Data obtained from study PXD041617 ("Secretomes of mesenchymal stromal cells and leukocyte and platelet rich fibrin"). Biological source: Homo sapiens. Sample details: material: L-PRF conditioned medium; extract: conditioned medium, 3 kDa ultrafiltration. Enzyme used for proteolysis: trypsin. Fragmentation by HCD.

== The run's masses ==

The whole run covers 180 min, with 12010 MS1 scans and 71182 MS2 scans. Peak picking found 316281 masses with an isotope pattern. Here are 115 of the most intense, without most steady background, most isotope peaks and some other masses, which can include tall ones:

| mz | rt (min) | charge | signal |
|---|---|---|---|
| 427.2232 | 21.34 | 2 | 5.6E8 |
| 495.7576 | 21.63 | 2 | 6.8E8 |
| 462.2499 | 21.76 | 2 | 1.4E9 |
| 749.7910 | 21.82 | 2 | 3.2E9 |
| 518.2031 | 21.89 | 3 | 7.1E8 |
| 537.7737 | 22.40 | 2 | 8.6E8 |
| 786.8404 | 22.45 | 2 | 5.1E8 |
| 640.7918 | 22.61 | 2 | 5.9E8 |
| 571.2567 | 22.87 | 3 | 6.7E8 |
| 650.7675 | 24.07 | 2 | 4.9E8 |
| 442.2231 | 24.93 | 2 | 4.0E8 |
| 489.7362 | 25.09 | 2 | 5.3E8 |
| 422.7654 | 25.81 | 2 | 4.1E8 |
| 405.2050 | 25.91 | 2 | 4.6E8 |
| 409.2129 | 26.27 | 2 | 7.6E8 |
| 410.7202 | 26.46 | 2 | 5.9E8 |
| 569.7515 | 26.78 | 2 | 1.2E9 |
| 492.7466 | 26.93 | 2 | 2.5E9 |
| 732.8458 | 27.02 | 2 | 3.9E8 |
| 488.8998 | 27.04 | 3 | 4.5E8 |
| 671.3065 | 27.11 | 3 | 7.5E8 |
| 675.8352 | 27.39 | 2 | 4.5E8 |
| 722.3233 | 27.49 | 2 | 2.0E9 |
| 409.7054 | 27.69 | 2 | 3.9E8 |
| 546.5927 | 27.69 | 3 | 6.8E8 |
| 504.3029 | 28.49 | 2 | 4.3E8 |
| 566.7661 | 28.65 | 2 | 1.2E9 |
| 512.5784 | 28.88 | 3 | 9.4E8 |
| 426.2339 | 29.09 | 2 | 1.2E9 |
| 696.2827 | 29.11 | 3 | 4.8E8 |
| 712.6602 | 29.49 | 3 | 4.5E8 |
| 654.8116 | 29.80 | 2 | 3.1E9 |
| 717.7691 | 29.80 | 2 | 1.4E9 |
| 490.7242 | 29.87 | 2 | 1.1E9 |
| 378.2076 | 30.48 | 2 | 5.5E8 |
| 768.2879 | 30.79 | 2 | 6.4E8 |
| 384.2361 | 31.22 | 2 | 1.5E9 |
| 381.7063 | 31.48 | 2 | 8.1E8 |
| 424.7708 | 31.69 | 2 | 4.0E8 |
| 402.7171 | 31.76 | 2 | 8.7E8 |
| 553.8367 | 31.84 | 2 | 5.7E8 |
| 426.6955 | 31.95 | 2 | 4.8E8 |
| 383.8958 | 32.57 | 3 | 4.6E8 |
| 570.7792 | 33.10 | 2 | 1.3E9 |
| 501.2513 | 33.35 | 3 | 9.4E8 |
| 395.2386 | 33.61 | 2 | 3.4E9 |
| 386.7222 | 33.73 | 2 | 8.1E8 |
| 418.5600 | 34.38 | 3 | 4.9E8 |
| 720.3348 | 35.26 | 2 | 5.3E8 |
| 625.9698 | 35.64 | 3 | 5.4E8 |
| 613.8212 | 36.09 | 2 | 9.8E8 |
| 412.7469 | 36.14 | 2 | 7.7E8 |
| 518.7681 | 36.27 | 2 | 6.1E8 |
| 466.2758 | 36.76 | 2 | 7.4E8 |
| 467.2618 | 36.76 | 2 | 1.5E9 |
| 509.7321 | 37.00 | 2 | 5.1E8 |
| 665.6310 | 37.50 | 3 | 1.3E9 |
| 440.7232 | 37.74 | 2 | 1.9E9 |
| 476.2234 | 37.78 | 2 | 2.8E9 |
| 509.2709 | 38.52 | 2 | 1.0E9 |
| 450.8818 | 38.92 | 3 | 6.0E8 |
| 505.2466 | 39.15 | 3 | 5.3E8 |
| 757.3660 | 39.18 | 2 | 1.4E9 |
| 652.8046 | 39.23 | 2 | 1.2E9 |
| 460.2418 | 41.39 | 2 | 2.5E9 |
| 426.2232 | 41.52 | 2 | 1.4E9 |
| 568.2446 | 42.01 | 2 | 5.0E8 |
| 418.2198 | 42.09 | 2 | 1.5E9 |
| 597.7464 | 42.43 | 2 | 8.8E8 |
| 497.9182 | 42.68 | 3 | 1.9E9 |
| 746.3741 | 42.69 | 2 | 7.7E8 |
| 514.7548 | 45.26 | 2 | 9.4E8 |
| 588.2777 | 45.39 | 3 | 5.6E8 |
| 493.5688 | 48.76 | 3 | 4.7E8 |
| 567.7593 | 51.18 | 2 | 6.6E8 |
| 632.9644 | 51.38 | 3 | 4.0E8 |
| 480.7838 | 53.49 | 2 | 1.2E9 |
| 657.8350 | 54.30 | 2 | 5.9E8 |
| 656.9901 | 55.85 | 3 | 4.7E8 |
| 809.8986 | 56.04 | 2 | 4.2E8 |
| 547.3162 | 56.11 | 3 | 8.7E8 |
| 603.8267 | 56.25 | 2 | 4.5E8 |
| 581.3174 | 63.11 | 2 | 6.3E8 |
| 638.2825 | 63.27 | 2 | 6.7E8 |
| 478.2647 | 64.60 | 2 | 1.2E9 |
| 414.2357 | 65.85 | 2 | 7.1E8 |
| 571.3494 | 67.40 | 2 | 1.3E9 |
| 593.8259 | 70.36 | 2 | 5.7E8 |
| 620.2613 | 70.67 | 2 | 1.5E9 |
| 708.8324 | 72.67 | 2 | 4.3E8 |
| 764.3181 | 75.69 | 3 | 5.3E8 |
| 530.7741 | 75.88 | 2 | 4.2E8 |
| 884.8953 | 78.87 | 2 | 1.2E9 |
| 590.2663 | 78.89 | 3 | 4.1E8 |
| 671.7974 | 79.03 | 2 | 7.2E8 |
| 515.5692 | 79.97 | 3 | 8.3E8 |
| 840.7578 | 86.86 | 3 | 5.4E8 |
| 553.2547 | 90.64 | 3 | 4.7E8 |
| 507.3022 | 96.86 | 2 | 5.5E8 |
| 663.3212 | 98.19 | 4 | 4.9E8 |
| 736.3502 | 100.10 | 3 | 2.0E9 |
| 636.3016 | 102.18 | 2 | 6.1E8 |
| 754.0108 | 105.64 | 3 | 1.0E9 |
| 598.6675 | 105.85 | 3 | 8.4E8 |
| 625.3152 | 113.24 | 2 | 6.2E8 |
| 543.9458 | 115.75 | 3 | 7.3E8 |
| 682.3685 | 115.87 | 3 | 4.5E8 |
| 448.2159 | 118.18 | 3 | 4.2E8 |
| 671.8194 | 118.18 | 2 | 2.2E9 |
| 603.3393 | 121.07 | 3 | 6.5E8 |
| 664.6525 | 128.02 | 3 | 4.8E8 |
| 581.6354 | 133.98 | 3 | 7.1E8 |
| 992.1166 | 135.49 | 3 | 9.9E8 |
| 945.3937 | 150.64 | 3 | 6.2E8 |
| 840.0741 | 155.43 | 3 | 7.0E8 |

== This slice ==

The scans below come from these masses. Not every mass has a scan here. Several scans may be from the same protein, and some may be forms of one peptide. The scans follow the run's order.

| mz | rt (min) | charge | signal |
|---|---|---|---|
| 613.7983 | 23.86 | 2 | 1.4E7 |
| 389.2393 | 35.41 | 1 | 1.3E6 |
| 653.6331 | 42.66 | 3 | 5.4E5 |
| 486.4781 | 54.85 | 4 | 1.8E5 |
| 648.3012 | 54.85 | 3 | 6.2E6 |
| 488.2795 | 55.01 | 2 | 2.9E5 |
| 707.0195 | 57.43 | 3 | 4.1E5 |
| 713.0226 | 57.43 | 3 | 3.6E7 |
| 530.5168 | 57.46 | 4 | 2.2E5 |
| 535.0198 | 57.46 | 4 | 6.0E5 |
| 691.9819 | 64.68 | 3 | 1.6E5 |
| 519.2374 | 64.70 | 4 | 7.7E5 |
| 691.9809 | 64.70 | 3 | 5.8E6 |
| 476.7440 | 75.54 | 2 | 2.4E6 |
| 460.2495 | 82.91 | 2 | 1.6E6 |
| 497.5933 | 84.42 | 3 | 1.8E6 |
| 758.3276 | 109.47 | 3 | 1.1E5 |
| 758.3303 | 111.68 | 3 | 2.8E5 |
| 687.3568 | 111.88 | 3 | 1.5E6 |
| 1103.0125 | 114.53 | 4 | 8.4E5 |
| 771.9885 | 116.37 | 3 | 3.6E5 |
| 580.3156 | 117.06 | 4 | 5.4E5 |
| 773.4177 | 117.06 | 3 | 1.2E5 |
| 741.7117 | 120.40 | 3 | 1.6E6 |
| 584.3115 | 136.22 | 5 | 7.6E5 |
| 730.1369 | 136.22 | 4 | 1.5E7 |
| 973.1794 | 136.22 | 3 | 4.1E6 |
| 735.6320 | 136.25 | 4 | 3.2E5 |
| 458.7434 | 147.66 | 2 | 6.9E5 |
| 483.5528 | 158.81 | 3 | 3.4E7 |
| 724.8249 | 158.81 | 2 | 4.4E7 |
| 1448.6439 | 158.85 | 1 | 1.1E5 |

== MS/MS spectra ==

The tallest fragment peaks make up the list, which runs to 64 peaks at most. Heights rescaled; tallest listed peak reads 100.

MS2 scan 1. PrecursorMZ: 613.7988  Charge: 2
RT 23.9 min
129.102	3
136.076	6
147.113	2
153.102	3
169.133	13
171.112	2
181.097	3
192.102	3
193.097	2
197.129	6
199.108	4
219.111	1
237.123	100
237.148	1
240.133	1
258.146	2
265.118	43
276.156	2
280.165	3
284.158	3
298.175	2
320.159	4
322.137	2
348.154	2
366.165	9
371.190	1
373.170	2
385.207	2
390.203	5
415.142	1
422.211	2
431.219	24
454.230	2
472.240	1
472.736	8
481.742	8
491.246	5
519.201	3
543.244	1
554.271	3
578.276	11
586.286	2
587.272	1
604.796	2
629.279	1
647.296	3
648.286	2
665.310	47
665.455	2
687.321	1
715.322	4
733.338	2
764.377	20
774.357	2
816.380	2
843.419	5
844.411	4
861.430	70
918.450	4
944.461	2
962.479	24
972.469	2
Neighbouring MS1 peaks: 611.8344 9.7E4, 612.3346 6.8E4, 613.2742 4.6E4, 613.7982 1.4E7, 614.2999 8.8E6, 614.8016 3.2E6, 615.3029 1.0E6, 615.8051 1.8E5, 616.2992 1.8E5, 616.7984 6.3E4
Proposed peptide: TYTPVSSTNEK
Confidence in the match: 99%
Alternative assignments: none close
Source protein: Alpha-2-macroglobulin (A2M, P01023)
Ions assigned: y1-18 (129.102), Y immonium (136.076), y1 (147.113), PV-28 internal (169.133), TP-28 internal (171.112), TP-18 internal (181.097), PV internal (197.129), TP internal (199.108), a2 (237.123), y2-18 (258.146), b2 (265.118), y2 (276.156), TPV-18 internal (280.165), PVS internal (284.158), TPV internal (298.175), b3-18 (348.154), b3 (366.165), PVSS internal (371.190), y3-17 (373.170), TPVS internal (385.207), y8-18^2 (422.211), y8^2 (431.219), PVSST internal (472.240), y9-18^2 (472.736), y9^2 (481.742), y4 (491.246), y10-18^2 (554.271), y5 (578.276), PVSSTN internal (586.286), prec-18^2 (604.796), y6-18 (647.296), y6-17 (648.286), y6 (665.310), y7 (764.377), y8-18 (843.419), y8-17 (844.411), y8 (861.430), y9-18 (944.461), y9 (962.479)

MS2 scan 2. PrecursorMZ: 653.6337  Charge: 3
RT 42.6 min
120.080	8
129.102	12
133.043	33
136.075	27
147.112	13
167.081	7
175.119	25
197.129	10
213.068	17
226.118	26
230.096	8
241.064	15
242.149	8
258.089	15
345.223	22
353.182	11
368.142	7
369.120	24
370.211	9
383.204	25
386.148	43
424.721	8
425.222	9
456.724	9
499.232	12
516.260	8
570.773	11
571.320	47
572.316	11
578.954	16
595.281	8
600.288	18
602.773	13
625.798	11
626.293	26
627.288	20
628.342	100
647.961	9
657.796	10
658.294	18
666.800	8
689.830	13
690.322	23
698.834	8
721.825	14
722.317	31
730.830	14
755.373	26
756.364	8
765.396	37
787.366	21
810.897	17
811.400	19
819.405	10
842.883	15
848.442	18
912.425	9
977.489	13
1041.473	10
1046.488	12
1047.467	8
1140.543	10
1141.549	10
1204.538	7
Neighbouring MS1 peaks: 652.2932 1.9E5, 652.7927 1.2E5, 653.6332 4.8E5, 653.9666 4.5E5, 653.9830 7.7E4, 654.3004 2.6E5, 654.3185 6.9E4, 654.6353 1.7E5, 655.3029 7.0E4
Proposed peptide: C[Carbamidomethyl]PQLQQYEM[Oxidation]HGPEGLR
Confidence in the match: 99%
Alternative assignments: none close
Source protein: Alpha-2-macroglobulin (A2M, P01023)
Ions assigned: a1 (133.043), Y immonium (136.075), y1 (175.119), PQ internal (226.118), a2 (230.096), QL internal (242.149), b2 (258.089), y3 (345.223), b3-18 (368.142), b3-17 (369.120), y7^2 (383.204), b3 (386.148), y8-64^2 (424.721), y8^2 (456.724), b4 (499.232), y10-64^2 (570.773), y5 (571.320), y15^3 (600.288), y10^2 (602.773), b5 (627.288), y6 (628.342), prec-17^3 (647.961), y11-18^2 (657.796), y11-17^2 (658.294), y11^2 (666.800), y12-64^2 (698.834), y12-18^2 (721.825), y12-17^2 (722.317), y12^2 (730.830), y13-64^2 (755.373), y7 (765.396), y13^2 (787.366), y14-17^2 (842.883), y8 (912.425), y9 (1041.473), b8 (1047.467), y10-64 (1140.543), y10-64 13C (1141.549), y10 (1204.538)

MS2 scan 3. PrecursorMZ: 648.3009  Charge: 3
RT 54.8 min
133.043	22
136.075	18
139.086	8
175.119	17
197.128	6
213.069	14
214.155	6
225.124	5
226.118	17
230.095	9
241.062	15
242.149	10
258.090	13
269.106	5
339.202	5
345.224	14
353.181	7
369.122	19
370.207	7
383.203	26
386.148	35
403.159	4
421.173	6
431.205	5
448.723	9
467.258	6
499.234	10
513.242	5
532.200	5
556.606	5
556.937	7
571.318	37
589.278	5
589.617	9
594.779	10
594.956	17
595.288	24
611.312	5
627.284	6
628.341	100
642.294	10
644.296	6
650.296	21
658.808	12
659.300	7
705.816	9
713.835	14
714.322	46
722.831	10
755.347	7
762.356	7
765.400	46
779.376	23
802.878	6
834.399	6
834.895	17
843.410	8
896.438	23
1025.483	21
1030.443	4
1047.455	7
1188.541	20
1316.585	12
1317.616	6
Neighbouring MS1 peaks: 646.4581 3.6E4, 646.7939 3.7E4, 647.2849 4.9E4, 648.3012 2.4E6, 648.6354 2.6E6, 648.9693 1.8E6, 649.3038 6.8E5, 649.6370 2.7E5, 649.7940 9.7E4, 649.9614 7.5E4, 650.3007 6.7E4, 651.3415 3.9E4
Against scan 2, this peptide measures about 16.00 Da lighter. Shared peaks include scan 2's b4, b8, y1, y3, y5, y6, y7 and y7^2. Moved by the same mass, divided by the ion's charge: scan 2's y8 to 896.438, y8^2 to 448.723, y9 to 1025.483, y10 to 1188.541, y10^2 to 594.779.
Proposed peptide: C[Carbamidomethyl]PQLQQYEMHGPEGLR
Confidence in the match: 99%
Alternative assignments: none close
Source protein: Alpha-2-macroglobulin (A2M, P01023)
Ions assigned: a1 (133.043), Y immonium (136.075), y1 (175.119), QL-28 internal (214.155), PQ internal (226.118), a2 (230.095), QL internal (242.149), b2 (258.090), MH internal (269.106), PQL internal (339.202), y3 (345.224), b3-17 (369.122), QLQ internal (370.207), y7^2 (383.203), b3 (386.148), QYE-18 internal (403.159), QYE internal (421.173), y8^2 (448.723), PQLQ internal (467.258), b4 (499.234), y9^2 (513.242), y5 (571.318), y10^2 (594.779), y15^3 (594.956), y15^3 13C (595.288), y6-17 (611.312), y6 (628.341), prec-18^3 (642.294), y11-17^2 (650.296), y11^2 (658.808), y12-18^2 (713.835), y12-17^2 (714.322), y12^2 (722.831), b6 (755.347), y7 (765.400), y13^2 (779.376), y14-18^2 (834.399), y14-17^2 (834.895), y14^2 (843.410), y8 (896.438), y9 (1025.483), b8 (1047.455), y10 (1188.541)

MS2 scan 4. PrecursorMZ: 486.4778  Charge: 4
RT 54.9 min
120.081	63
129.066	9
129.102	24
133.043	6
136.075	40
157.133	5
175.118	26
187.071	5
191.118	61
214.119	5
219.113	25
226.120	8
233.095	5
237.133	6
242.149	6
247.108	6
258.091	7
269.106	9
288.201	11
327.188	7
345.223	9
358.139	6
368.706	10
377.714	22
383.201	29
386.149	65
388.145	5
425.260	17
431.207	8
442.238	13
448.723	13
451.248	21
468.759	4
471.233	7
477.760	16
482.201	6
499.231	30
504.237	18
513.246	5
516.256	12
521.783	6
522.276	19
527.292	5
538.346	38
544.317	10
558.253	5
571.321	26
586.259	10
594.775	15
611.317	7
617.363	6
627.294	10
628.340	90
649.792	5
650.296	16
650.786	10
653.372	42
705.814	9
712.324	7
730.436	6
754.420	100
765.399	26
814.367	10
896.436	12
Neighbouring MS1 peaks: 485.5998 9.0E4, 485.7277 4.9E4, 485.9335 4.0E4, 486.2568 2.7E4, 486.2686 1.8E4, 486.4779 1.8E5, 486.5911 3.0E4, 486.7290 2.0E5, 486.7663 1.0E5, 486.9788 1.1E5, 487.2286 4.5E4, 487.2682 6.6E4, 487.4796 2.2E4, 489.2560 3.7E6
The same neutral mass as scan 3, at another charge and at about the same time. Shared peaks include that scan's y5, y6, y7, y7^2, y8, y8^2, y9^2 and y10^2.
Proposed peptide: C[Carbamidomethyl]PQLQQYEMHGPEGLR
Confidence in the match: 99%
Alternative assignments: none close
Source protein: Alpha-2-macroglobulin (A2M, P01023)
Ions assigned: a1 (133.043), Y immonium (136.075), y1 (175.118), EG internal (187.071), PQ internal (226.120), QL internal (242.149), b2 (258.091), MH internal (269.106), y2 (288.201), y3 (345.223), y7^2 (383.201), b3 (386.149), y8^2 (448.723), b4-17 (482.201), b4 (499.231), y9-18^2 (504.237), y9^2 (513.246), y5 (571.321), y10-17^2 (586.259), y10^2 (594.775), y6-17 (611.317), b5 (627.294), y6 (628.340), y11-18^2 (649.792), y11-17^2 (650.296), y7 (765.399), y8 (896.436)

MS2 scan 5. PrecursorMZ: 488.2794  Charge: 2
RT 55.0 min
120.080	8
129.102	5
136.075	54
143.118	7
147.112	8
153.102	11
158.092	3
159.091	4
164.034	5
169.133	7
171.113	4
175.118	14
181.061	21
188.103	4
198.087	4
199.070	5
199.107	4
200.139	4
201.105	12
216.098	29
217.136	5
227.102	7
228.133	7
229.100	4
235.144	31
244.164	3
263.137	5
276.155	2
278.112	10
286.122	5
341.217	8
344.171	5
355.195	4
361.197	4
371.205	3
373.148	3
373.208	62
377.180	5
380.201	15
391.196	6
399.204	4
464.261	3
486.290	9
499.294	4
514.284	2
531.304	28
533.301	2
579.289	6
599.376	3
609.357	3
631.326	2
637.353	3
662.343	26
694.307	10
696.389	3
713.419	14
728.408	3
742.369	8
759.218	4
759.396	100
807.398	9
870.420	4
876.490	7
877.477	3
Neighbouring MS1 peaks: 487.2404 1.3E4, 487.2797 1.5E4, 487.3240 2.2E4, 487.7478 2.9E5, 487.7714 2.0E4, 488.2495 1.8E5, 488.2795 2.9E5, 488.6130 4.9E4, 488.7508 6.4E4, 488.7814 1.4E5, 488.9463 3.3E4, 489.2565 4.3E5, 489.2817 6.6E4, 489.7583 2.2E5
Proposed peptide: VYNLLPEK
Confidence in the match: 99%
Alternative assignments: none close
Source protein: Alpha-2-macroglobulin (A2M, P01023)
Ions assigned: y1-18 (129.102), Y immonium (136.075), y1 (147.112), a2 (235.144), b2 (263.137), y2 (276.155), NLL internal (341.217), y3-18 (355.195), y3 (373.208), b3 (377.180), YNL internal (391.196), y4 (486.290), y5 (599.376), y6-17 (696.389), y6 (713.419), y7 (876.490)

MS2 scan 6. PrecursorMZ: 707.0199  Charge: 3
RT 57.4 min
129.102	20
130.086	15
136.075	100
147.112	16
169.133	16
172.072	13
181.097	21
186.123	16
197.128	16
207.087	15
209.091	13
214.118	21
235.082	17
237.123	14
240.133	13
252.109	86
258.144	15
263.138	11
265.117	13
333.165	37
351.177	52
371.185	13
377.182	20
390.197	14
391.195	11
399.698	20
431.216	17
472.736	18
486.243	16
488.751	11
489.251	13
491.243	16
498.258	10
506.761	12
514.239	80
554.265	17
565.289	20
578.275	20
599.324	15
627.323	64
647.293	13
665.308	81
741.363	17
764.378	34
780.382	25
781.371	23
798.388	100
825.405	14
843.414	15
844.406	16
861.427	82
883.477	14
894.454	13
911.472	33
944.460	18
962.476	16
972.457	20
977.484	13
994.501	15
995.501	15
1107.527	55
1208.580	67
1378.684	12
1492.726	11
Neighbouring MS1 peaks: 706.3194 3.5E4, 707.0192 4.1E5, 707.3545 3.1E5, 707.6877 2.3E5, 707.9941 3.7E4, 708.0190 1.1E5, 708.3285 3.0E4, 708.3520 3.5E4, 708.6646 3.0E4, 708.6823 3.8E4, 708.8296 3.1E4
Compared with scan 1, this peptide measures about 892.45 Da heavier. The peaks in common include that scan's y1, y4, y5, y6, y7, y8 and y8^2.
Proposed peptide: HNVYINGITYT[Dehydrated]PVSSTNEK
Confidence in the match: 85%
Alternative assignments: none close
Source protein: Alpha-2-macroglobulin (A2M, P01023)
Ions assigned: y1-18 (129.102), y1-17 (130.086), Y immonium (136.075), y1 (147.112), PV-28 internal (169.133), NG internal (172.072), T[Dehydrated]P internal (181.097), NV-28 internal (186.123), PV internal (197.128), NV internal (214.118), b2-17 (235.082), y4-18^2 (237.123), b2 (252.109), y2-18 (258.144), VY internal (263.138), TY internal (265.117), b3-18 (333.165), b3 (351.177), b6^2 (371.185), NVY internal (377.182), y3 (390.197), YIN internal (391.195), b7^2 (399.698), y8^2 (431.216), y9^2 (472.736), a4 (486.243), y4 (491.243), b9^2 (506.761), b4 (514.239), y10^2 (554.265), y5 (578.275), a5 (599.324), b5 (627.323), y6-18 (647.293), y6 (665.308), b6 (741.363), y7 (764.378), b7-18 (780.382), b7 (798.388), y8-18 (843.414), y8-17 (844.406), y8 (861.427), a8 (883.477), b8-17 (894.454), b8 (911.472), y9 (944.460), b9-18 (994.501), b9-17 (995.501), y10 (1107.527), y11 (1208.580), y13 (1378.684), y14 (1492.726)

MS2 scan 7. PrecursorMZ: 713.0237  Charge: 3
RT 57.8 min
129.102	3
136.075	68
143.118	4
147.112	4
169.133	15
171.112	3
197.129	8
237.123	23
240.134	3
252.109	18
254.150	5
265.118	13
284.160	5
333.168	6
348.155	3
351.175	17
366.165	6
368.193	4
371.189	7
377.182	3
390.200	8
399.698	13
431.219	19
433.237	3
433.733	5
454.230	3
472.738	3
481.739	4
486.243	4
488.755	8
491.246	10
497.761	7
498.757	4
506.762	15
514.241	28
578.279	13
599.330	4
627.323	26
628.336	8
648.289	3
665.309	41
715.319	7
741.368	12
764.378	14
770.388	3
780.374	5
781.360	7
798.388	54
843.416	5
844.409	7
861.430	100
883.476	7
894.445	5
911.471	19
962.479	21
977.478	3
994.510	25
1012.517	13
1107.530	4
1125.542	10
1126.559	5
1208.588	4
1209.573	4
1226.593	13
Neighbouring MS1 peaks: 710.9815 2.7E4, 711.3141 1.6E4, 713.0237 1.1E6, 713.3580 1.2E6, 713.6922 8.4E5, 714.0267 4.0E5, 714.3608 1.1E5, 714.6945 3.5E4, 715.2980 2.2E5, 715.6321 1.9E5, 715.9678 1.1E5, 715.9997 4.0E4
Against scan 6, the neutral mass is about 18.01 Da heavier. Recurring here: scan 6's y1, y3, y4, y5, y6, y7, y8 and y8^2. Moved by the same mass, divided by the ion's charge: that scan's y9 to 962.479, y9^2 to 481.739, y10 to 1125.542, y11 to 1226.593.
Proposed peptide: HNVYINGITYTPVSSTNEK
Confidence in the match: 99%
Alternative assignments: none close
Source protein: Alpha-2-macroglobulin (A2M, P01023)
Ions assigned: y1-18 (129.102), Y immonium (136.075), GI-28 internal (143.118), y1 (147.112), PV-28 internal (169.133), GI internal (171.112), PV internal (197.129), y4-18^2 (237.123), b2 (252.109), TY internal (265.118), PVS internal (284.160), b3-18 (333.168), TYT-18 internal (348.155), b3 (351.175), TYT internal (366.165), b6^2 (371.189), NVY internal (377.182), y3 (390.200), b7^2 (399.698), y8^2 (431.219), y9-18^2 (472.738), y9^2 (481.739), a4 (486.243), y4 (491.246), b9-18^2 (497.761), b9^2 (506.762), b4 (514.241), y5 (578.279), a5 (599.330), b5 (627.323), y6-17 (648.289), y6 (665.309), b6 (741.368), y7 (764.378), b7-18 (780.374), b7-17 (781.360), b7 (798.388), y8-18 (843.416), y8-17 (844.409), y8 (861.430), a8 (883.476), b8-17 (894.445), b8 (911.471), y9 (962.479), b9-18 (994.510), b9 (1012.517), y10-18 (1107.530), y10 (1125.542), y11-18 (1208.588), y11-17 (1209.573), y11 (1226.593)

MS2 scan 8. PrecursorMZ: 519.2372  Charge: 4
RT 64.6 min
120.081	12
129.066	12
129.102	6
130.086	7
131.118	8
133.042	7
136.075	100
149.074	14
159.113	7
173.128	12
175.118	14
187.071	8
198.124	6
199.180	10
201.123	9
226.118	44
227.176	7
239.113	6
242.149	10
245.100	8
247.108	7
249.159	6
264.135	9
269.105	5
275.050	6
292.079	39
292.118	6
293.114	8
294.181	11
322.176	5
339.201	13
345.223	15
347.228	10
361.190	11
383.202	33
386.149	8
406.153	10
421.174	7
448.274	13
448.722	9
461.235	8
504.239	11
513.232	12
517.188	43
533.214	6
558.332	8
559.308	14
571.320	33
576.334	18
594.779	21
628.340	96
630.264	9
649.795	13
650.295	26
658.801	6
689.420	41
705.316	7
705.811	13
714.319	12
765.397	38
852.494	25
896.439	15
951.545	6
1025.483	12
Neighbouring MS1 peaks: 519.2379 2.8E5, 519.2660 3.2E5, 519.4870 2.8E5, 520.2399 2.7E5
Compared with scan 4, this peptide measures about 131.04 Da heavier. The peaks in common include that scan's y3, y5, y6, y7, y7^2, y8, y8^2 and y10^2. Moved by the same mass: that scan's b3 to 517.188 (b4 here), b4 to 630.264 (b5 here).
Proposed peptide: MC[Carbamidomethyl]PQLQQYEMHGPEGLR
Confidence in the match: 99%
Alternative assignments: none close
Source protein: Alpha-2-macroglobulin (A2M, P01023)
Ions assigned: C(cam) immonium (133.042), Y immonium (136.075), y1 (175.118), EG internal (187.071), PQ-28 internal (198.124), PQ internal (226.118), QL internal (242.149), MH internal (269.105), b2 (292.079), YE internal (293.114), PQL internal (339.201), y3 (345.223), y7^2 (383.202), C[Carbamidomethyl]PQ internal (386.149), y8^2 (448.722), y9-18^2 (504.239), b4 (517.188), y5 (571.320), y10^2 (594.779), y6 (628.340), b5 (630.264), y11-18^2 (649.795), y11-17^2 (650.295), y11^2 (658.801), y12-17^2 (714.319), y7 (765.397), y8 (896.439), y9 (1025.483)
Looks chimeric with: VTGEGC[Carbamidomethyl]VYLQTSLK (3+), giving b2 (201.123), y3 (347.228), y4 (448.274), y5 (576.334), y6 (689.420), y8 (951.545)

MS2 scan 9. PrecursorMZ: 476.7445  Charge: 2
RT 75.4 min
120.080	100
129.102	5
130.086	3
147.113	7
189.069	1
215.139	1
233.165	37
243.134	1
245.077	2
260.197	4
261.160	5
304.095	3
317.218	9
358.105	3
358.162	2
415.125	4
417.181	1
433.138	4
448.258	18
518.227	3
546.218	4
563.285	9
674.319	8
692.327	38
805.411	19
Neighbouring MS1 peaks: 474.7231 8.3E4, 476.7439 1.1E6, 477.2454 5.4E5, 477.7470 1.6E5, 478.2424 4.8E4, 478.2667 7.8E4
Proposed peptide: FLEDMGLK
Confidence in the match: 99%
Alternative assignments: none close
Source protein: Alpha-2-macroglobulin (A2M, P01023)
Ions assigned: F immonium (120.080), y1-18 (129.102), y1-17 (130.086), y1 (147.113), MG internal (189.069), LE-28 internal (215.139), a2 (233.165), LE internal (243.134), ED internal (245.077), y2 (260.197), b2 (261.160), DMG internal (304.095), y3 (317.218), LED internal (358.162), DMGL internal (417.181), EDMG internal (433.138), y4 (448.258), y5 (563.285), y6-18 (674.319), y6 (692.327), y7 (805.411)

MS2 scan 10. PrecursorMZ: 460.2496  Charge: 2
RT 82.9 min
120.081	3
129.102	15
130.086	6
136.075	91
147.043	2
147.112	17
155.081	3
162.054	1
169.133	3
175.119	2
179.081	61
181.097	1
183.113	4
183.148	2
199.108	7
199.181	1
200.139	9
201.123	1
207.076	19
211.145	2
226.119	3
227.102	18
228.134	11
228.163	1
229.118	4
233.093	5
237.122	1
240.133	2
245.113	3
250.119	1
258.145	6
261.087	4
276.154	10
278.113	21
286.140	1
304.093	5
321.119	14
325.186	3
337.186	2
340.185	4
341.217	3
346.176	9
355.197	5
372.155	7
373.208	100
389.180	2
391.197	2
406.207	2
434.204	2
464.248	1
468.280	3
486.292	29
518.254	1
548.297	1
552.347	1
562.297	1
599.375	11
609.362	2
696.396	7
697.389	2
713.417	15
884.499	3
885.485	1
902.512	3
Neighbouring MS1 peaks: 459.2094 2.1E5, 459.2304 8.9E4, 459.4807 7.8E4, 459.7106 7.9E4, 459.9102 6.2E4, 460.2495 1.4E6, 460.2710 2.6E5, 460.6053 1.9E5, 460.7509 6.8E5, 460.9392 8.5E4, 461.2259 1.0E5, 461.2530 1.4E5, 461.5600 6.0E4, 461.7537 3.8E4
Proposed peptide: [Carbamyl]-YNLLPEK
Confidence in the match: 45%
Alternative assignments: [Carbamyl]-YNILPEK 45%
Mass alone cannot separate the I and L versions.
Source protein: Alpha-2-macroglobulin (A2M, P01023) (or a close relative)
Ions assigned, taking the likeliest candidate: y1-18 (129.102), y1-17 (130.086), Y immonium (136.075), y1 (147.112), a1 (179.081), LP-28 internal (183.148), PE-28 internal (199.108), NL-28 internal (200.139), b1 (207.076), LP internal (211.145), PE internal (227.102), NL internal (228.134), y2-18 (258.145), y2 (276.154), b2-17 (304.093), b2 (321.119), LPE internal (340.185), NLL internal (341.217), y3-18 (355.197), y3 (373.208), a3 (406.207), b3 (434.204), y4-18 (468.280), y4 (486.292), y5 (599.375), y6-17 (696.396), y6 (713.417)

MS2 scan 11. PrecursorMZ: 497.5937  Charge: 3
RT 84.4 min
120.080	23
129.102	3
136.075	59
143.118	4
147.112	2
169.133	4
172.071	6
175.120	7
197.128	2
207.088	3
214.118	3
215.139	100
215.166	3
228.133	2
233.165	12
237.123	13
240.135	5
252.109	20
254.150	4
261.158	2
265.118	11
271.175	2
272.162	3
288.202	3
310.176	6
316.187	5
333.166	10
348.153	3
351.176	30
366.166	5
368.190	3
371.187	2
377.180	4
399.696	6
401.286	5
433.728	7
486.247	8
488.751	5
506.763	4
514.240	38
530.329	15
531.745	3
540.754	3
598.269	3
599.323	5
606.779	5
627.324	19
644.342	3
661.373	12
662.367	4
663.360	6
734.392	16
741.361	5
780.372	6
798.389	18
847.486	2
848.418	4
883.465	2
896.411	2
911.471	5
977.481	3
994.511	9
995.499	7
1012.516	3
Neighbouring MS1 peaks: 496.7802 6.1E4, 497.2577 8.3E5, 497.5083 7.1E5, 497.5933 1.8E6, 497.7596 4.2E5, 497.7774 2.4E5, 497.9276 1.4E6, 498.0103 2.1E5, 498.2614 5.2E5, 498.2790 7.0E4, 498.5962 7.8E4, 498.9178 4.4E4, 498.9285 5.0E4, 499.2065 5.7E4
Relative to scan 7, this peptide measures about 646.29 Da lighter. Recurring here: that scan's b5, b6, b6^2, b7, b7^2, b8, b9 and b9^2. Shifted by that mass: scan 7's y8 to 215.139 (y2 here), y9 to 316.187 (y3 here).
Proposed peptide: HNVYINGITYTPV
Confidence in the match: 99%
Alternative assignments: none close
Source protein: Alpha-2-macroglobulin (A2M, P01023)
Ions assigned: Y immonium (136.075), NG internal (172.071), y2-18 (197.128), NV internal (214.118), y2 (215.139), IN internal (228.133), TY-28 internal (237.123), b2 (252.109), GIT-18 internal (254.150), TY internal (265.118), GIT internal (272.162), y3 (316.187), b3-18 (333.166), TYT-18 internal (348.153), b3 (351.176), TYT internal (366.166), b6^2 (371.187), NVY internal (377.180), b7^2 (399.696), a4 (486.247), b9^2 (506.763), b4 (514.240), b5 (627.324), b6 (741.361), b7-18 (780.372), b7 (798.389), b8 (911.471), b9-18 (994.511), b9-17 (995.499), b9 (1012.516)

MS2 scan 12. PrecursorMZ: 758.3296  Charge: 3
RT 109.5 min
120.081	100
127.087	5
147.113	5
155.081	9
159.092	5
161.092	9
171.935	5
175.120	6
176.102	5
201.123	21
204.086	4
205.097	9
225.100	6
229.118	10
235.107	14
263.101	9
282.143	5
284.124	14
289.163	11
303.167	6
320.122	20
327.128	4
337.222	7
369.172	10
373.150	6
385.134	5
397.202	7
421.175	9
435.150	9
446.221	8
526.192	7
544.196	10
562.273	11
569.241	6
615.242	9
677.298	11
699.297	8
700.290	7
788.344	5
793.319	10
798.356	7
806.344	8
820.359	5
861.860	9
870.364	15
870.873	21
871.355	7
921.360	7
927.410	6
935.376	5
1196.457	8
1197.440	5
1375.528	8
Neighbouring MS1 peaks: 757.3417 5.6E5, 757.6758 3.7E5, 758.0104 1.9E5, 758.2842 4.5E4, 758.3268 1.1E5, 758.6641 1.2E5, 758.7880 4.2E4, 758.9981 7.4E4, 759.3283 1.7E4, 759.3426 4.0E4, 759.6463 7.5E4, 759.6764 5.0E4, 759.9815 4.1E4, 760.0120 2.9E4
Proposed peptide: DLTGFPGPLN[Ammonia-loss]DQDNEDC[Carbamidomethyl]INR
Confidence in the match: 15%
Alternative assignments: DLTGFPGPLNDQDN[Ammonia-loss]EDC[Carbamidomethyl]INR 15%; DLTGFPGPLNDQ[Ammonia-loss]DNEDC[Carbamidomethyl]INR 10%
Localization is not certain.
Source protein: Alpha-2-macroglobulin (A2M, P01023), if the peptide is right
Ions assigned, taking the likeliest candidate: F immonium (120.081), PG-28 internal (127.087), PG internal (155.081), y1 (175.120), a2 (201.123), GF internal (205.097), b2 (229.118), y2 (289.163), b4-18 (369.172), y4 (562.273), y5 (677.298), y6-18 (788.344), y13^2 (793.319), y6 (806.344), y15-17^2 (861.860), y15^2 (870.364), y15^2 13C (870.873), y16-17^2 (935.376), y11 (1375.528)

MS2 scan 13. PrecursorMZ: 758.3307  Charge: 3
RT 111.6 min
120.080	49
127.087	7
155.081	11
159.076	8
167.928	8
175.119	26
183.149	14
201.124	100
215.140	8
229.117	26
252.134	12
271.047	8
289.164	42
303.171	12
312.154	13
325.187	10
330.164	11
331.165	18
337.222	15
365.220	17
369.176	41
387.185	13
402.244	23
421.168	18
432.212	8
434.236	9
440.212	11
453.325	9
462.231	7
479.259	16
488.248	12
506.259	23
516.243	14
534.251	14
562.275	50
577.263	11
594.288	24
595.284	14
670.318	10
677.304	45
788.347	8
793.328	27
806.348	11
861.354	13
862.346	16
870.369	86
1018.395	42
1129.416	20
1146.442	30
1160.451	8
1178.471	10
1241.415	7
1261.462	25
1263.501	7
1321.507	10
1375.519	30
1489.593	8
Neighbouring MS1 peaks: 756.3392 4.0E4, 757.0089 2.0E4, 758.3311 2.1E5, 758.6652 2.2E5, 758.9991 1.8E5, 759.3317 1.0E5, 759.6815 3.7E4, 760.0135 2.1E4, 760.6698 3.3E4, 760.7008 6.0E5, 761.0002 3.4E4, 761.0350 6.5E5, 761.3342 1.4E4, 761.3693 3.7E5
Proposed peptide: DLTGFPGPLNDQDN[Ammonia-loss]EDC[Carbamidomethyl]INR
Confidence in the match: 70%
Alternative assignments: none close
Source protein: Alpha-2-macroglobulin (A2M, P01023), if the peptide is right
Ions assigned: F immonium (120.080), PG-28 internal (127.087), PG internal (155.081), TG internal (159.076), y1 (175.119), a2 (201.124), LT internal (215.140), b2 (229.117), PGP internal (252.134), y2 (289.164), b3-18 (312.154), PLN internal (325.187), b3 (330.164), PGPL internal (365.220), b4-18 (369.176), b4 (387.185), y3 (402.244), PLND internal (440.212), PGPLN internal (479.259), a5 (506.259), b5-18 (516.243), b5 (534.251), y4 (562.275), PGPLND internal (594.288), b7-18 (670.318), y5 (677.304), y6-18 (788.347), y13^2 (793.328), y6 (806.348), y15-18^2 (861.354), y15^2 (870.369), y8 (1018.395), y9-17 (1129.416), y9 (1146.442), y10 (1261.462), y11 (1375.519)

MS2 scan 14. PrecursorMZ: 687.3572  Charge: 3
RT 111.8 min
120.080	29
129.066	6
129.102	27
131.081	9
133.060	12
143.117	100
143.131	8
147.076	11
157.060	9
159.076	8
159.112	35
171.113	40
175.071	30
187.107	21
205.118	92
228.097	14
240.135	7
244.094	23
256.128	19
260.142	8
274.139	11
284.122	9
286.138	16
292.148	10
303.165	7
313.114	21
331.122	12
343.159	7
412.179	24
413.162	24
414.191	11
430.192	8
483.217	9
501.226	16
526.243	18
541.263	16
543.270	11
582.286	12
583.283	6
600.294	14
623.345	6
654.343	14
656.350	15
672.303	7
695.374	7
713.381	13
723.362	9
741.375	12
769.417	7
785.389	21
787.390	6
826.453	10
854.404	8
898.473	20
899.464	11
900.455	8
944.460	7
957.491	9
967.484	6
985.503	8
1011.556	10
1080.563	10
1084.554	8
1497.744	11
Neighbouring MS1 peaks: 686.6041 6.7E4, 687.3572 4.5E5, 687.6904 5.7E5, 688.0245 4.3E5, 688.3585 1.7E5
Proposed peptide: AVDQSVLLMKPDAELSASSV
Confidence in the match: 99%
Alternative assignments: none close
Source protein: Alpha-2-macroglobulin (A2M, P01023)
Ions assigned: SA-28 internal (131.081), a2 (143.117), SS-28 internal (147.076), SS-18 internal (157.060), SA internal (159.076), b2 (171.113), SS internal (175.071), y2-18 (187.107), y2 (205.118), MK internal (260.142), y3-18 (274.139), PDA internal (284.122), b3 (286.138), y3 (292.148), DQS-18 internal (313.114), DQS internal (331.122), VDQ internal (343.159), PDAE internal (413.162), b4 (414.191), VDQS internal (430.192), b5-18 (483.217), b5 (501.226), PDAEL internal (526.243), y11-18^2 (543.270), b6-18 (582.286), b6-17 (583.283), b6 (600.294), b7-18 (695.374), b7 (713.381), b8 (826.453), b9 (957.491), b14 (1497.744)

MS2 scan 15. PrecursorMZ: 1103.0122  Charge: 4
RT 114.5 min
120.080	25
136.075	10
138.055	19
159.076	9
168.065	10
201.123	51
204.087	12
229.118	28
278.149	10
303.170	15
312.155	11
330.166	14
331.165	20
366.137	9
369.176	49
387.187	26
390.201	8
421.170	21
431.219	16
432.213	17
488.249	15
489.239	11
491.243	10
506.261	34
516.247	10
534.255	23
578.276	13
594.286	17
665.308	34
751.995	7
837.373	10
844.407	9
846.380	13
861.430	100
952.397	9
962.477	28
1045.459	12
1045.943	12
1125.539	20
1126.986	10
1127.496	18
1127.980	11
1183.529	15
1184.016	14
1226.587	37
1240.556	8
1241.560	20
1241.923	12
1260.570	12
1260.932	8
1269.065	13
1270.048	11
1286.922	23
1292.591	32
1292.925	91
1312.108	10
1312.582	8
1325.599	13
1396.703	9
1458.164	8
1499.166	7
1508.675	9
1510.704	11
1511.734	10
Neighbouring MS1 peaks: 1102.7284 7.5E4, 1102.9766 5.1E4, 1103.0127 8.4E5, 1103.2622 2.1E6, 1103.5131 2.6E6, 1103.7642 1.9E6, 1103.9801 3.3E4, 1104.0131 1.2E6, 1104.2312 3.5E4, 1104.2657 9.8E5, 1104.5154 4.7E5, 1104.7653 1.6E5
Compared with scan 7, the neutral mass is about 2271.97 Da heavier. The peaks in common include that scan's y4, y5, y6, y8, y8^2, y9, y10 and y11.
Proposed peptide: DLTGFPGPLNDQDNEDC[Carbamidomethyl]INRHNVYIN[Deamidated]GITYTPVSSTNEK
Confidence in the match: 70%
Alternative assignments: none close
Source protein: Alpha-2-macroglobulin (A2M, P01023), if the peptide is right
Ions assigned: F immonium (120.080), Y immonium (136.075), TG internal (159.076), a2 (201.123), b2 (229.118), b3-18 (312.155), b3 (330.166), b4-18 (369.176), b4 (387.187), y3 (390.201), y8^2 (431.219), y4 (491.243), a5 (506.261), b5-18 (516.247), b5 (534.255), y5 (578.276), PGPLND internal (594.286), y6 (665.308), y8-17 (844.407), y8 (861.430), y9 (962.477), y10 (1125.539), b20-18^2 (1127.496), b20-17^2 (1127.980), b31^3 (1183.529), y11 (1226.587), y34^3 (1292.591), y34^3 13C (1292.925), y13 (1396.703), y14 (1511.734)

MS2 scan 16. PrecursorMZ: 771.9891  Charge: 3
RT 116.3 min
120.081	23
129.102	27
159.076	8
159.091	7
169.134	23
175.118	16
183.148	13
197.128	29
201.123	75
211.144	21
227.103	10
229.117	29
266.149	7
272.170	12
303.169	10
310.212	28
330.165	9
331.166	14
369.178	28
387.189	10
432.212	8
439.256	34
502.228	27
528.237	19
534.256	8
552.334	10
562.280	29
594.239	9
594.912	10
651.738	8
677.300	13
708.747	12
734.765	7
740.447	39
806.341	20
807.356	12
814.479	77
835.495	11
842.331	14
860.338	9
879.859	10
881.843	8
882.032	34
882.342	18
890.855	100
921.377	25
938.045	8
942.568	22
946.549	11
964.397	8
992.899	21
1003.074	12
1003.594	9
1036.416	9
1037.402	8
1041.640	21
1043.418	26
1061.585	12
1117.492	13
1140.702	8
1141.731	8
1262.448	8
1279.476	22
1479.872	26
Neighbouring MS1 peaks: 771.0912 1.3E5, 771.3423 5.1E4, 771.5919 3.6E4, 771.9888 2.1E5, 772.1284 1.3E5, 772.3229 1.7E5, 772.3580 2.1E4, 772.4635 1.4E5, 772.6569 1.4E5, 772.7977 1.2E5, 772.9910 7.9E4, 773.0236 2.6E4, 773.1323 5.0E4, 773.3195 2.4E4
Proposed peptide: DLTGFPGPLNDQDNEDC[Carbamidomethyl]INR and an aluminium ion in place of three protons (+23.958 Da), position not fixed by the fragments
Confidence in the match: 90%
Alternative assignments: none close
Source protein: Alpha-2-macroglobulin (A2M, P01023)
Ions assigned: F immonium (120.081), y1 (175.118), a2 (201.123), b2 (229.117), b3 (330.165), b4-18 (369.178), b4 (387.189), b5 (534.256), y4 (562.280), y10^2 (651.738), y5 (677.300), y11^2 (708.747), y6 (806.341), y14^2 (842.331), y15-18^2 (881.843), y15-17^2 (882.342), y15^2 (890.855), y16^2 (964.397), y17^2 (992.899), y18^2 (1043.418)

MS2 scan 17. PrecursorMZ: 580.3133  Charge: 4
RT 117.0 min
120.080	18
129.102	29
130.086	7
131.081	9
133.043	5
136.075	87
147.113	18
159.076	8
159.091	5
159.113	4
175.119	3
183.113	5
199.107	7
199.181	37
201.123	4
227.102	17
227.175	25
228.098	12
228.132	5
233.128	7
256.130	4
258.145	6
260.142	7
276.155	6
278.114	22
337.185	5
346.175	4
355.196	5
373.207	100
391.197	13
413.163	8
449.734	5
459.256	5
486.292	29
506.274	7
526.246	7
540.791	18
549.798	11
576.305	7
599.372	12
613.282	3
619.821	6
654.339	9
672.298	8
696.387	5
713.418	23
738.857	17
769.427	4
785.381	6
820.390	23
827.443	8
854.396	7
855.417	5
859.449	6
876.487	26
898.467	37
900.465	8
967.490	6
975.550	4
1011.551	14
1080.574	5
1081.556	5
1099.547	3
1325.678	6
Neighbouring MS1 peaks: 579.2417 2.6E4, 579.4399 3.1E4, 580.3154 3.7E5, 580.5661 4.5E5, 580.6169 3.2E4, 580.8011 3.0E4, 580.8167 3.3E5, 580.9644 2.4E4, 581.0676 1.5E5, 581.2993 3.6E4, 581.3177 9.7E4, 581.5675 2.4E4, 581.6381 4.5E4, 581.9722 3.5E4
Relative to scan 5, the neutral mass is about 1342.68 Da heavier. Recurring here: scan 5's y1, y2, y3, y4, y5, y6 and y7.
Proposed peptide: LLMKPDAELSASSVYNLLPEK
Confidence in the match: 99%
Alternative assignments: none close
Source protein: Alpha-2-macroglobulin (A2M, P01023)
Ions assigned: y1-18 (129.102), y1-17 (130.086), SA-28 internal (131.081), Y immonium (136.075), y1 (147.113), SA internal (159.076), LS-18 internal (183.113), PE-28 internal (199.107), a2 (199.181), LS internal (201.123), PE internal (227.102), b2 (227.175), NL internal (228.132), y2-18 (258.145), MK internal (260.142), y2 (276.155), YN internal (278.114), y3-18 (355.196), y3 (373.207), YNL internal (391.197), PDAE internal (413.163), b8^2 (449.734), y4 (486.292), b9^2 (506.274), PDAEL internal (526.246), b10-18^2 (540.791), b10^2 (549.798), b11-18^2 (576.305), y5 (599.372), PDAELS internal (613.282), b12-18^2 (619.821), y12^2 (654.339), y6-17 (696.387), y6 (713.418), b7 (769.427), y7-17 (859.449), y7 (876.487), b8 (898.467), y8 (975.550), b9 (1011.551), b10-18 (1080.574), b10-17 (1081.556), b13-18 (1325.678)

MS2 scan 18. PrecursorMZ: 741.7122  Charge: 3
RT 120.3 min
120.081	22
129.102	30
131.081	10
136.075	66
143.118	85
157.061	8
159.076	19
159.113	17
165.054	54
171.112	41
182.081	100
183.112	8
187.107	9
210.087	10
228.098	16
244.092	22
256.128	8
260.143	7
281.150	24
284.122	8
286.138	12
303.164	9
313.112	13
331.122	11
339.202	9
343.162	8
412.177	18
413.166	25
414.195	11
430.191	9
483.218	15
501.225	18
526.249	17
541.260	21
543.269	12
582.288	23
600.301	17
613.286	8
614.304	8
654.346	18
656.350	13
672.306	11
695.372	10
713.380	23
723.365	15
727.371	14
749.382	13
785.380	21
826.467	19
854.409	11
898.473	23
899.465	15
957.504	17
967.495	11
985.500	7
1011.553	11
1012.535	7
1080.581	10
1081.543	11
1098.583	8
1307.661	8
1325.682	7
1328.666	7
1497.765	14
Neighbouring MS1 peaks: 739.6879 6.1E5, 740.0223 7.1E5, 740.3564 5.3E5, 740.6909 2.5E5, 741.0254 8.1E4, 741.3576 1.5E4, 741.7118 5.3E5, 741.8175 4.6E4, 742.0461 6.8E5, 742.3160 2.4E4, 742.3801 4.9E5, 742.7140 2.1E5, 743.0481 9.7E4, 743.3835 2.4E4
Relative to scan 14, this peptide measures about 163.07 Da heavier. Recurring here: scan 14's b3, b4, b5, b6, b7, b8, b9 and b14.
Proposed peptide: AVDQSVLLMKPDAELSASSVY
Confidence in the match: 99%
Alternative assignments: none close
Source protein: Alpha-2-macroglobulin (A2M, P01023)
Ions assigned: SA-28 internal (131.081), Y immonium (136.075), a2 (143.118), SA internal (159.076), SV-28 internal (159.113), b2 (171.112), y1 (182.081), SV internal (187.107), DQ internal (244.092), MK internal (260.143), y2 (281.150), PDA internal (284.122), b3 (286.138), DQS-18 internal (313.112), DQS internal (331.122), VDQ internal (343.162), PDAE internal (413.166), b4 (414.195), VDQS internal (430.191), b5-18 (483.218), b5 (501.225), y5 (526.249), b6-18 (582.288), b6 (600.301), y6 (613.286), b7-18 (695.372), b7 (713.380), b14^2 (749.382), b8 (826.467), b9 (957.504), b20-18^2 (1012.535), b14 (1497.765)

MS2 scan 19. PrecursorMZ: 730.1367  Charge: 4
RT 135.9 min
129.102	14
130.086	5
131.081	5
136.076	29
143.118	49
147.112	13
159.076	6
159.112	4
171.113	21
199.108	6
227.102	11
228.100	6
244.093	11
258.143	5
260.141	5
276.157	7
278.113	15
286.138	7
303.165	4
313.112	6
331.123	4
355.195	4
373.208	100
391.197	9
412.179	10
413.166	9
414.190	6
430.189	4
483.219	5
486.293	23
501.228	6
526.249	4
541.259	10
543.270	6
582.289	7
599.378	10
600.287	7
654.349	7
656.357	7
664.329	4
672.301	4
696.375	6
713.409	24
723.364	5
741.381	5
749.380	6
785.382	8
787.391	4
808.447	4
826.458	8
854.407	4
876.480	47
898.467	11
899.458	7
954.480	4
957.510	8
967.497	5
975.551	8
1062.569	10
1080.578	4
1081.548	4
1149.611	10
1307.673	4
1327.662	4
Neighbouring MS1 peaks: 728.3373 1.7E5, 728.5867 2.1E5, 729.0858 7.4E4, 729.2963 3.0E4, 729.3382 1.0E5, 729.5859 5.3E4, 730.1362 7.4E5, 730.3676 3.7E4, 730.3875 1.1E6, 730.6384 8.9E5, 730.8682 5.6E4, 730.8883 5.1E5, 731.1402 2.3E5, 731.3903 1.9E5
Relative to scan 17, this peptide measures about 599.29 Da heavier. Shared peaks include scan 17's y2, y3, y4, y5, y6, y7, y8 and y12^2. Shifted by that mass, divided by the ion's charge: that scan's b2 to 826.458 (b8 here), b8^2 to 749.380 (b14^2 here).
Proposed peptide: AVDQSVLLMKPDAELSASSVYNLLPEK
Confidence in the match: 99%
Alternative assignments: none close
Source protein: Alpha-2-macroglobulin (A2M, P01023)
Ions assigned: y1-18 (129.102), y1-17 (130.086), SA-28 internal (131.081), Y immonium (136.076), a2 (143.118), y1 (147.112), SA internal (159.076), b2 (171.113), PE-28 internal (199.108), PE internal (227.102), DQ internal (244.093), a3 (258.143), MK internal (260.141), y2 (276.157), YN internal (278.113), b3 (286.138), DQS-18 internal (313.112), DQS internal (331.123), y3-18 (355.195), y3 (373.208), YNL internal (391.197), PDAE internal (413.166), b4 (414.190), VDQS internal (430.189), b5-18 (483.219), y4 (486.293), b5 (501.228), PDAEL internal (526.249), b6-18 (582.289), y5 (599.378), b6 (600.287), y12^2 (654.349), y6 (713.409), b14^2 (749.380), b8-18 (808.447), b8 (826.458), y7 (876.480), b9 (957.510), y8 (975.551), y9 (1062.569), y10 (1149.611), y12 (1307.673)

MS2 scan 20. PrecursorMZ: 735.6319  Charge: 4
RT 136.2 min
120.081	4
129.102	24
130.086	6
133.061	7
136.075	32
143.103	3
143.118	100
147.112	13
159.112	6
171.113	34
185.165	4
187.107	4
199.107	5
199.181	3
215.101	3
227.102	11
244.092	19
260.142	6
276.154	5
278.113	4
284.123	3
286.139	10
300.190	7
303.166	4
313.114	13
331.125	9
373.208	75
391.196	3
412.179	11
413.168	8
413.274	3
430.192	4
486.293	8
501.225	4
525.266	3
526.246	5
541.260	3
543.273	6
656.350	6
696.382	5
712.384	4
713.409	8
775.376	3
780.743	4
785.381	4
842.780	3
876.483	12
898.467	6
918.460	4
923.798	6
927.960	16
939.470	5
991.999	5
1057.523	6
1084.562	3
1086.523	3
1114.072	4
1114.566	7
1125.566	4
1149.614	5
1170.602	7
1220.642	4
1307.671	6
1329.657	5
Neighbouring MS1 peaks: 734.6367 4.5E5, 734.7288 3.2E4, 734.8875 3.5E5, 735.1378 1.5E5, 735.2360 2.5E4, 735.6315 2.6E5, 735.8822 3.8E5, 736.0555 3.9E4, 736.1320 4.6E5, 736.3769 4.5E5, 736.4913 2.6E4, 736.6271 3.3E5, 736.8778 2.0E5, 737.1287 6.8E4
Relative to scan 19, the neutral mass is about 21.98 Da heavier. Shared peaks include that scan's y1, y2, y3, y4, y6, y7, y10 and y12.
Proposed peptide: AVDQSVLLMKPDAELSASSVYNLLPEK + a sodium ion in place of a proton (+21.982 Da) (site open)
Confidence in the match: 90%
Alternative assignments: none close
Source protein: Alpha-2-macroglobulin (A2M, P01023)
Ions assigned: y1-18 (129.102), y1-17 (130.086), Y immonium (136.075), a2 (143.118), y1 (147.112), b2 (171.113), y3^2 (187.107), PE-28 internal (199.107), VD internal (215.101), PE internal (227.102), DQ internal (244.092), MK internal (260.142), y2 (276.154), YN internal (278.113), PDA internal (284.123), b3 (286.139), y5^2 (300.190), DQS-18 internal (313.114), DQS internal (331.125), y3 (373.208), YNL internal (391.196), SVLL internal (413.274), VDQS internal (430.192), y4 (486.293), b5 (501.225), y6-17 (696.382), y6 (713.409), y21^3 (780.743), y23^3 (842.780), y7 (876.483), y25^3 (923.798), y17^2 (927.960), b18^2 (939.470), y18^2 (991.999), y19^2 (1057.523), b21^2 (1114.072), b21^2 13C (1114.566), y10 (1149.614), y21^2 (1170.602), y11 (1220.642), y12 (1307.671)

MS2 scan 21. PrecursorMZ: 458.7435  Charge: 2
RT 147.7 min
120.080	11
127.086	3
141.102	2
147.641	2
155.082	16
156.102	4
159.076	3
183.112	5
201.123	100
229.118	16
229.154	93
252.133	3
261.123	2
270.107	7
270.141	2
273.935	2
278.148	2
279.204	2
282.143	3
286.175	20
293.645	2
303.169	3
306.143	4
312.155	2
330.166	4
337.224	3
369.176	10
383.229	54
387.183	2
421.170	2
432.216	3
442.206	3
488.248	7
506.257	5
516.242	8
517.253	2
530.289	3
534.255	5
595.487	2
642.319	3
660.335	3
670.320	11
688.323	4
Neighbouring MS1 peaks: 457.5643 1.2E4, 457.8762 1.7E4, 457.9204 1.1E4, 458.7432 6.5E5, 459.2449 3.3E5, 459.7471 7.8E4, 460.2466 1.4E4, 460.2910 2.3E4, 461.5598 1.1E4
Compared with scan 16, the neutral mass is about 1397.47 Da lighter. The peaks in common include that scan's b2, b3, b4 and b5.
Proposed peptide: DLTGFPGPL
Confidence in the match: 99%
Alternative assignments: none close
Source protein: Alpha-2-macroglobulin (A2M, P01023)
Ions assigned: F immonium (120.080), PG-28 internal (127.086), PG internal (155.082), TG internal (159.076), a2 (201.123), b2 (229.118), y2 (229.154), PGP internal (252.133), y3 (286.175), TGF internal (306.143), b3-18 (312.155), b3 (330.166), b4-18 (369.176), y4 (383.229), b4 (387.183), a5 (506.257), b5-18 (516.242), y5 (530.289), b5 (534.255), a7 (660.335), b7-18 (670.320), b7 (688.323)

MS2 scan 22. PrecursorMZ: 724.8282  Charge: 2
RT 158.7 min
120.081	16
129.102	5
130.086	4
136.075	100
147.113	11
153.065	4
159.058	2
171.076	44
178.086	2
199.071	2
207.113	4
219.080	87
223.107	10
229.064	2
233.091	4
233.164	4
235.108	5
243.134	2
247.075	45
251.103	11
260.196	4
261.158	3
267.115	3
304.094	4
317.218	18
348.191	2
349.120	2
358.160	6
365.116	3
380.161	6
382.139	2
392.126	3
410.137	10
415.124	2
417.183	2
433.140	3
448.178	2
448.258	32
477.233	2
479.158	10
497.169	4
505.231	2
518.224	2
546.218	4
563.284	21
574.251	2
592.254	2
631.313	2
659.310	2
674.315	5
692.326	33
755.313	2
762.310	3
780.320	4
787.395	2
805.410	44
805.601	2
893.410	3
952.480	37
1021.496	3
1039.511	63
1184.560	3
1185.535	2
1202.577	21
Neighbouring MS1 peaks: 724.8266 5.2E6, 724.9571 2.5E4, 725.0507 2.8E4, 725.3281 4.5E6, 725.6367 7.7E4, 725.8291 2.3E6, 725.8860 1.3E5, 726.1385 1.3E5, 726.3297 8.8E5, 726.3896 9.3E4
Relative to scan 9, the neutral mass is about 496.17 Da heavier. Recurring here: scan 9's y1, y2, y3, y4, y5, y6 and y7.
Proposed peptide: DMYSFLEDMGLK
Confidence in the match: 99%
Alternative assignments: none close
Source protein: Alpha-2-macroglobulin (A2M, P01023)
Ions assigned: F immonium (120.081), y1-18 (129.102), y1-17 (130.086), Y immonium (136.075), y1 (147.113), SF-28 internal (207.113), a2 (219.080), YS-28 internal (223.107), b2-18 (229.064), YS-18 internal (233.091), FL-28 internal (233.164), SF internal (235.108), LE internal (243.134), b2 (247.075), YS internal (251.103), y2 (260.196), FL internal (261.158), DMG internal (304.094), y3 (317.218), SFL internal (348.191), LED internal (358.160), a3 (382.139), b3-18 (392.126), b3 (410.137), EDMG internal (433.140), y4 (448.258), SFLE internal (477.233), b4-18 (479.158), b4 (497.169), FLED internal (505.231), y5 (563.284), y6-18 (674.315), y6 (692.326), y7-18 (787.395), y7 (805.410), y8 (952.480), y9-18 (1021.496), y9 (1039.511), y10-18 (1184.560), y10 (1202.577)

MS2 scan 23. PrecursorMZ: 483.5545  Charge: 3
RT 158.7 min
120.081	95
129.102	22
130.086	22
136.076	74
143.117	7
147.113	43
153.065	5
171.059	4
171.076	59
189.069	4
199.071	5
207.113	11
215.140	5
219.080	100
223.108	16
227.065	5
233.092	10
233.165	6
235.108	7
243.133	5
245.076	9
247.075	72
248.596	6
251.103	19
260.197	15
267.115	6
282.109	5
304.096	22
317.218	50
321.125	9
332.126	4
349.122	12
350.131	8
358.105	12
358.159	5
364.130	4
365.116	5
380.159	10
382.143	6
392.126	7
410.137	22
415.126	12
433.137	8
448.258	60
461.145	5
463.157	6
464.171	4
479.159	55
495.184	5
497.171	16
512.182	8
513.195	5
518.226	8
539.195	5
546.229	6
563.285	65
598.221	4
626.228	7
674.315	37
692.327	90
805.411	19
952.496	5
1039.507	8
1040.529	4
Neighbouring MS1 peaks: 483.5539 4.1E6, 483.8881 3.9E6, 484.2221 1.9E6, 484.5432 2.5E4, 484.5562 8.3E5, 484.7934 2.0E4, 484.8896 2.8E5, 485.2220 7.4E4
The same neutral mass as scan 22, at another charge and at about the same time. Recurring here: that scan's y1, y2, y3, y4, y5, y6, y7 and y9.
Proposed peptide: DMYSFLEDMGLK
Confidence in the match: 99%
Alternative assignments: none close
Source protein: Alpha-2-macroglobulin (A2M, P01023)
Ions assigned: F immonium (120.081), y1-18 (129.102), y1-17 (130.086), Y immonium (136.076), y1 (147.113), MG internal (189.069), SF-28 internal (207.113), LE-28 internal (215.140), a2 (219.080), YS-28 internal (223.108), ED-18 internal (227.065), YS-18 internal (233.092), SF internal (235.108), LE internal (243.133), ED internal (245.076), b2 (247.075), YS internal (251.103), y2 (260.197), DMG internal (304.096), y3 (317.218), LED internal (358.159), a3 (382.143), b3-18 (392.126), b3 (410.137), EDMG internal (433.137), y4 (448.258), b4-18 (479.159), b4 (497.171), y5 (563.285), b5-18 (626.228), y6-18 (674.315), y6 (692.327), y7 (805.411), y9 (1039.507)

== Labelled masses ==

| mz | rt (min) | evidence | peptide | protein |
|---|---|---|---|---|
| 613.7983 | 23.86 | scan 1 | TYTPVSSTNEK | A2M |
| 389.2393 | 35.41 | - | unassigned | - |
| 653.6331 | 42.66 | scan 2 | C[Carbamidomethyl]PQLQQYEM[Oxidation]HGPEGLR | A2M |
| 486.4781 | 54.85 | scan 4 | C[Carbamidomethyl]PQLQQYEMHGPEGLR | A2M |
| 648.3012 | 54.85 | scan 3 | C[Carbamidomethyl]PQLQQYEMHGPEGLR | A2M |
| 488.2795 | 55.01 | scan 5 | VYNLLPEK | A2M |
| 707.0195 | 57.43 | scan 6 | HNVYINGITYT[Dehydrated]PVSSTNEK | A2M |
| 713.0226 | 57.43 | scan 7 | HNVYINGITYTPVSSTNEK | A2M |
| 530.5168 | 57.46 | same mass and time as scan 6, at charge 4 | HNVYINGITYT[Dehydrated]PVSSTNEK | A2M |
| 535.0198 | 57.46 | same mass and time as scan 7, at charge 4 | HNVYINGITYTPVSSTNEK | A2M |
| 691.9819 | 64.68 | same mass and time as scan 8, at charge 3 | MC[Carbamidomethyl]PQLQQYEMHGPEGLR | A2M |
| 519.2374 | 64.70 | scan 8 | MC[Carbamidomethyl]PQLQQYEMHGPEGLR | A2M |
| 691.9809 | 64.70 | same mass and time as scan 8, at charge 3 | MC[Carbamidomethyl]PQLQQYEMHGPEGLR | A2M |
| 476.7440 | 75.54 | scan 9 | FLEDMGLK | A2M |
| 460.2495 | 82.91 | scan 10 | [Carbamyl]-YNLLPEK (I or L uncertain) | A2M (or a close relative) |
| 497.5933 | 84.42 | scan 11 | HNVYINGITYTPV | A2M |
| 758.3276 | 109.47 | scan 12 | DLTGFPGPLN[Ammonia-loss]DQDNEDC[Carbamidomethyl]INR (only a guess) | A2M, if the peptide is right |
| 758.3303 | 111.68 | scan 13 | DLTGFPGPLNDQDN[Ammonia-loss]EDC[Carbamidomethyl]INR (uncertain) | A2M, if the peptide is right |
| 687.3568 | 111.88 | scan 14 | AVDQSVLLMKPDAELSASSV | A2M |
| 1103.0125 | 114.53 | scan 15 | DLTGFPGPLNDQDNEDC[Carbamidomethyl]INRHNVYIN[Deamidated]GITYTPVSSTNEK (uncertain) | A2M, if the peptide is right |
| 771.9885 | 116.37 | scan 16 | DLTGFPGPLNDQDNEDC[Carbamidomethyl]INR and an aluminium ion in place of three protons (+23.958 Da), position not fixed by the fragments | A2M |
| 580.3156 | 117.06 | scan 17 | LLMKPDAELSASSVYNLLPEK | A2M |
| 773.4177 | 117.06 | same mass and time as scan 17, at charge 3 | LLMKPDAELSASSVYNLLPEK | A2M |
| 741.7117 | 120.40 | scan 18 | AVDQSVLLMKPDAELSASSVY | A2M |
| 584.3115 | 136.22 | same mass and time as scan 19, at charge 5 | AVDQSVLLMKPDAELSASSVYNLLPEK | A2M |
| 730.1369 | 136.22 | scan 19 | AVDQSVLLMKPDAELSASSVYNLLPEK | A2M |
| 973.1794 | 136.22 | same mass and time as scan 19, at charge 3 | AVDQSVLLMKPDAELSASSVYNLLPEK | A2M |
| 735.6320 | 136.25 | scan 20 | AVDQSVLLMKPDAELSASSVYNLLPEK plus a sodium ion in place of a proton (+21.982 Da), site not determined | A2M |
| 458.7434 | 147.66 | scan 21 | DLTGFPGPL | A2M |
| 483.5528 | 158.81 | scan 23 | DMYSFLEDMGLK | A2M |
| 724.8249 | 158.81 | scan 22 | DMYSFLEDMGLK | A2M |
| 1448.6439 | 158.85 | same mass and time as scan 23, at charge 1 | DMYSFLEDMGLK | A2M |

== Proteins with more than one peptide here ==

- Scans 1, 2, 3, 4, 5, 6, 7, 8, 9, 10, 11, 14, 16, 17, 18, 19, 20, 21, 22 and 23: 15 peptides of Alpha-2-macroglobulin (A2M, P01023). These scans cover residues 599-676 and 688-704 of its 1474 residues. 1 of the peptides could also come from a close relative. Scans 12, 13 and 15 may belong here too.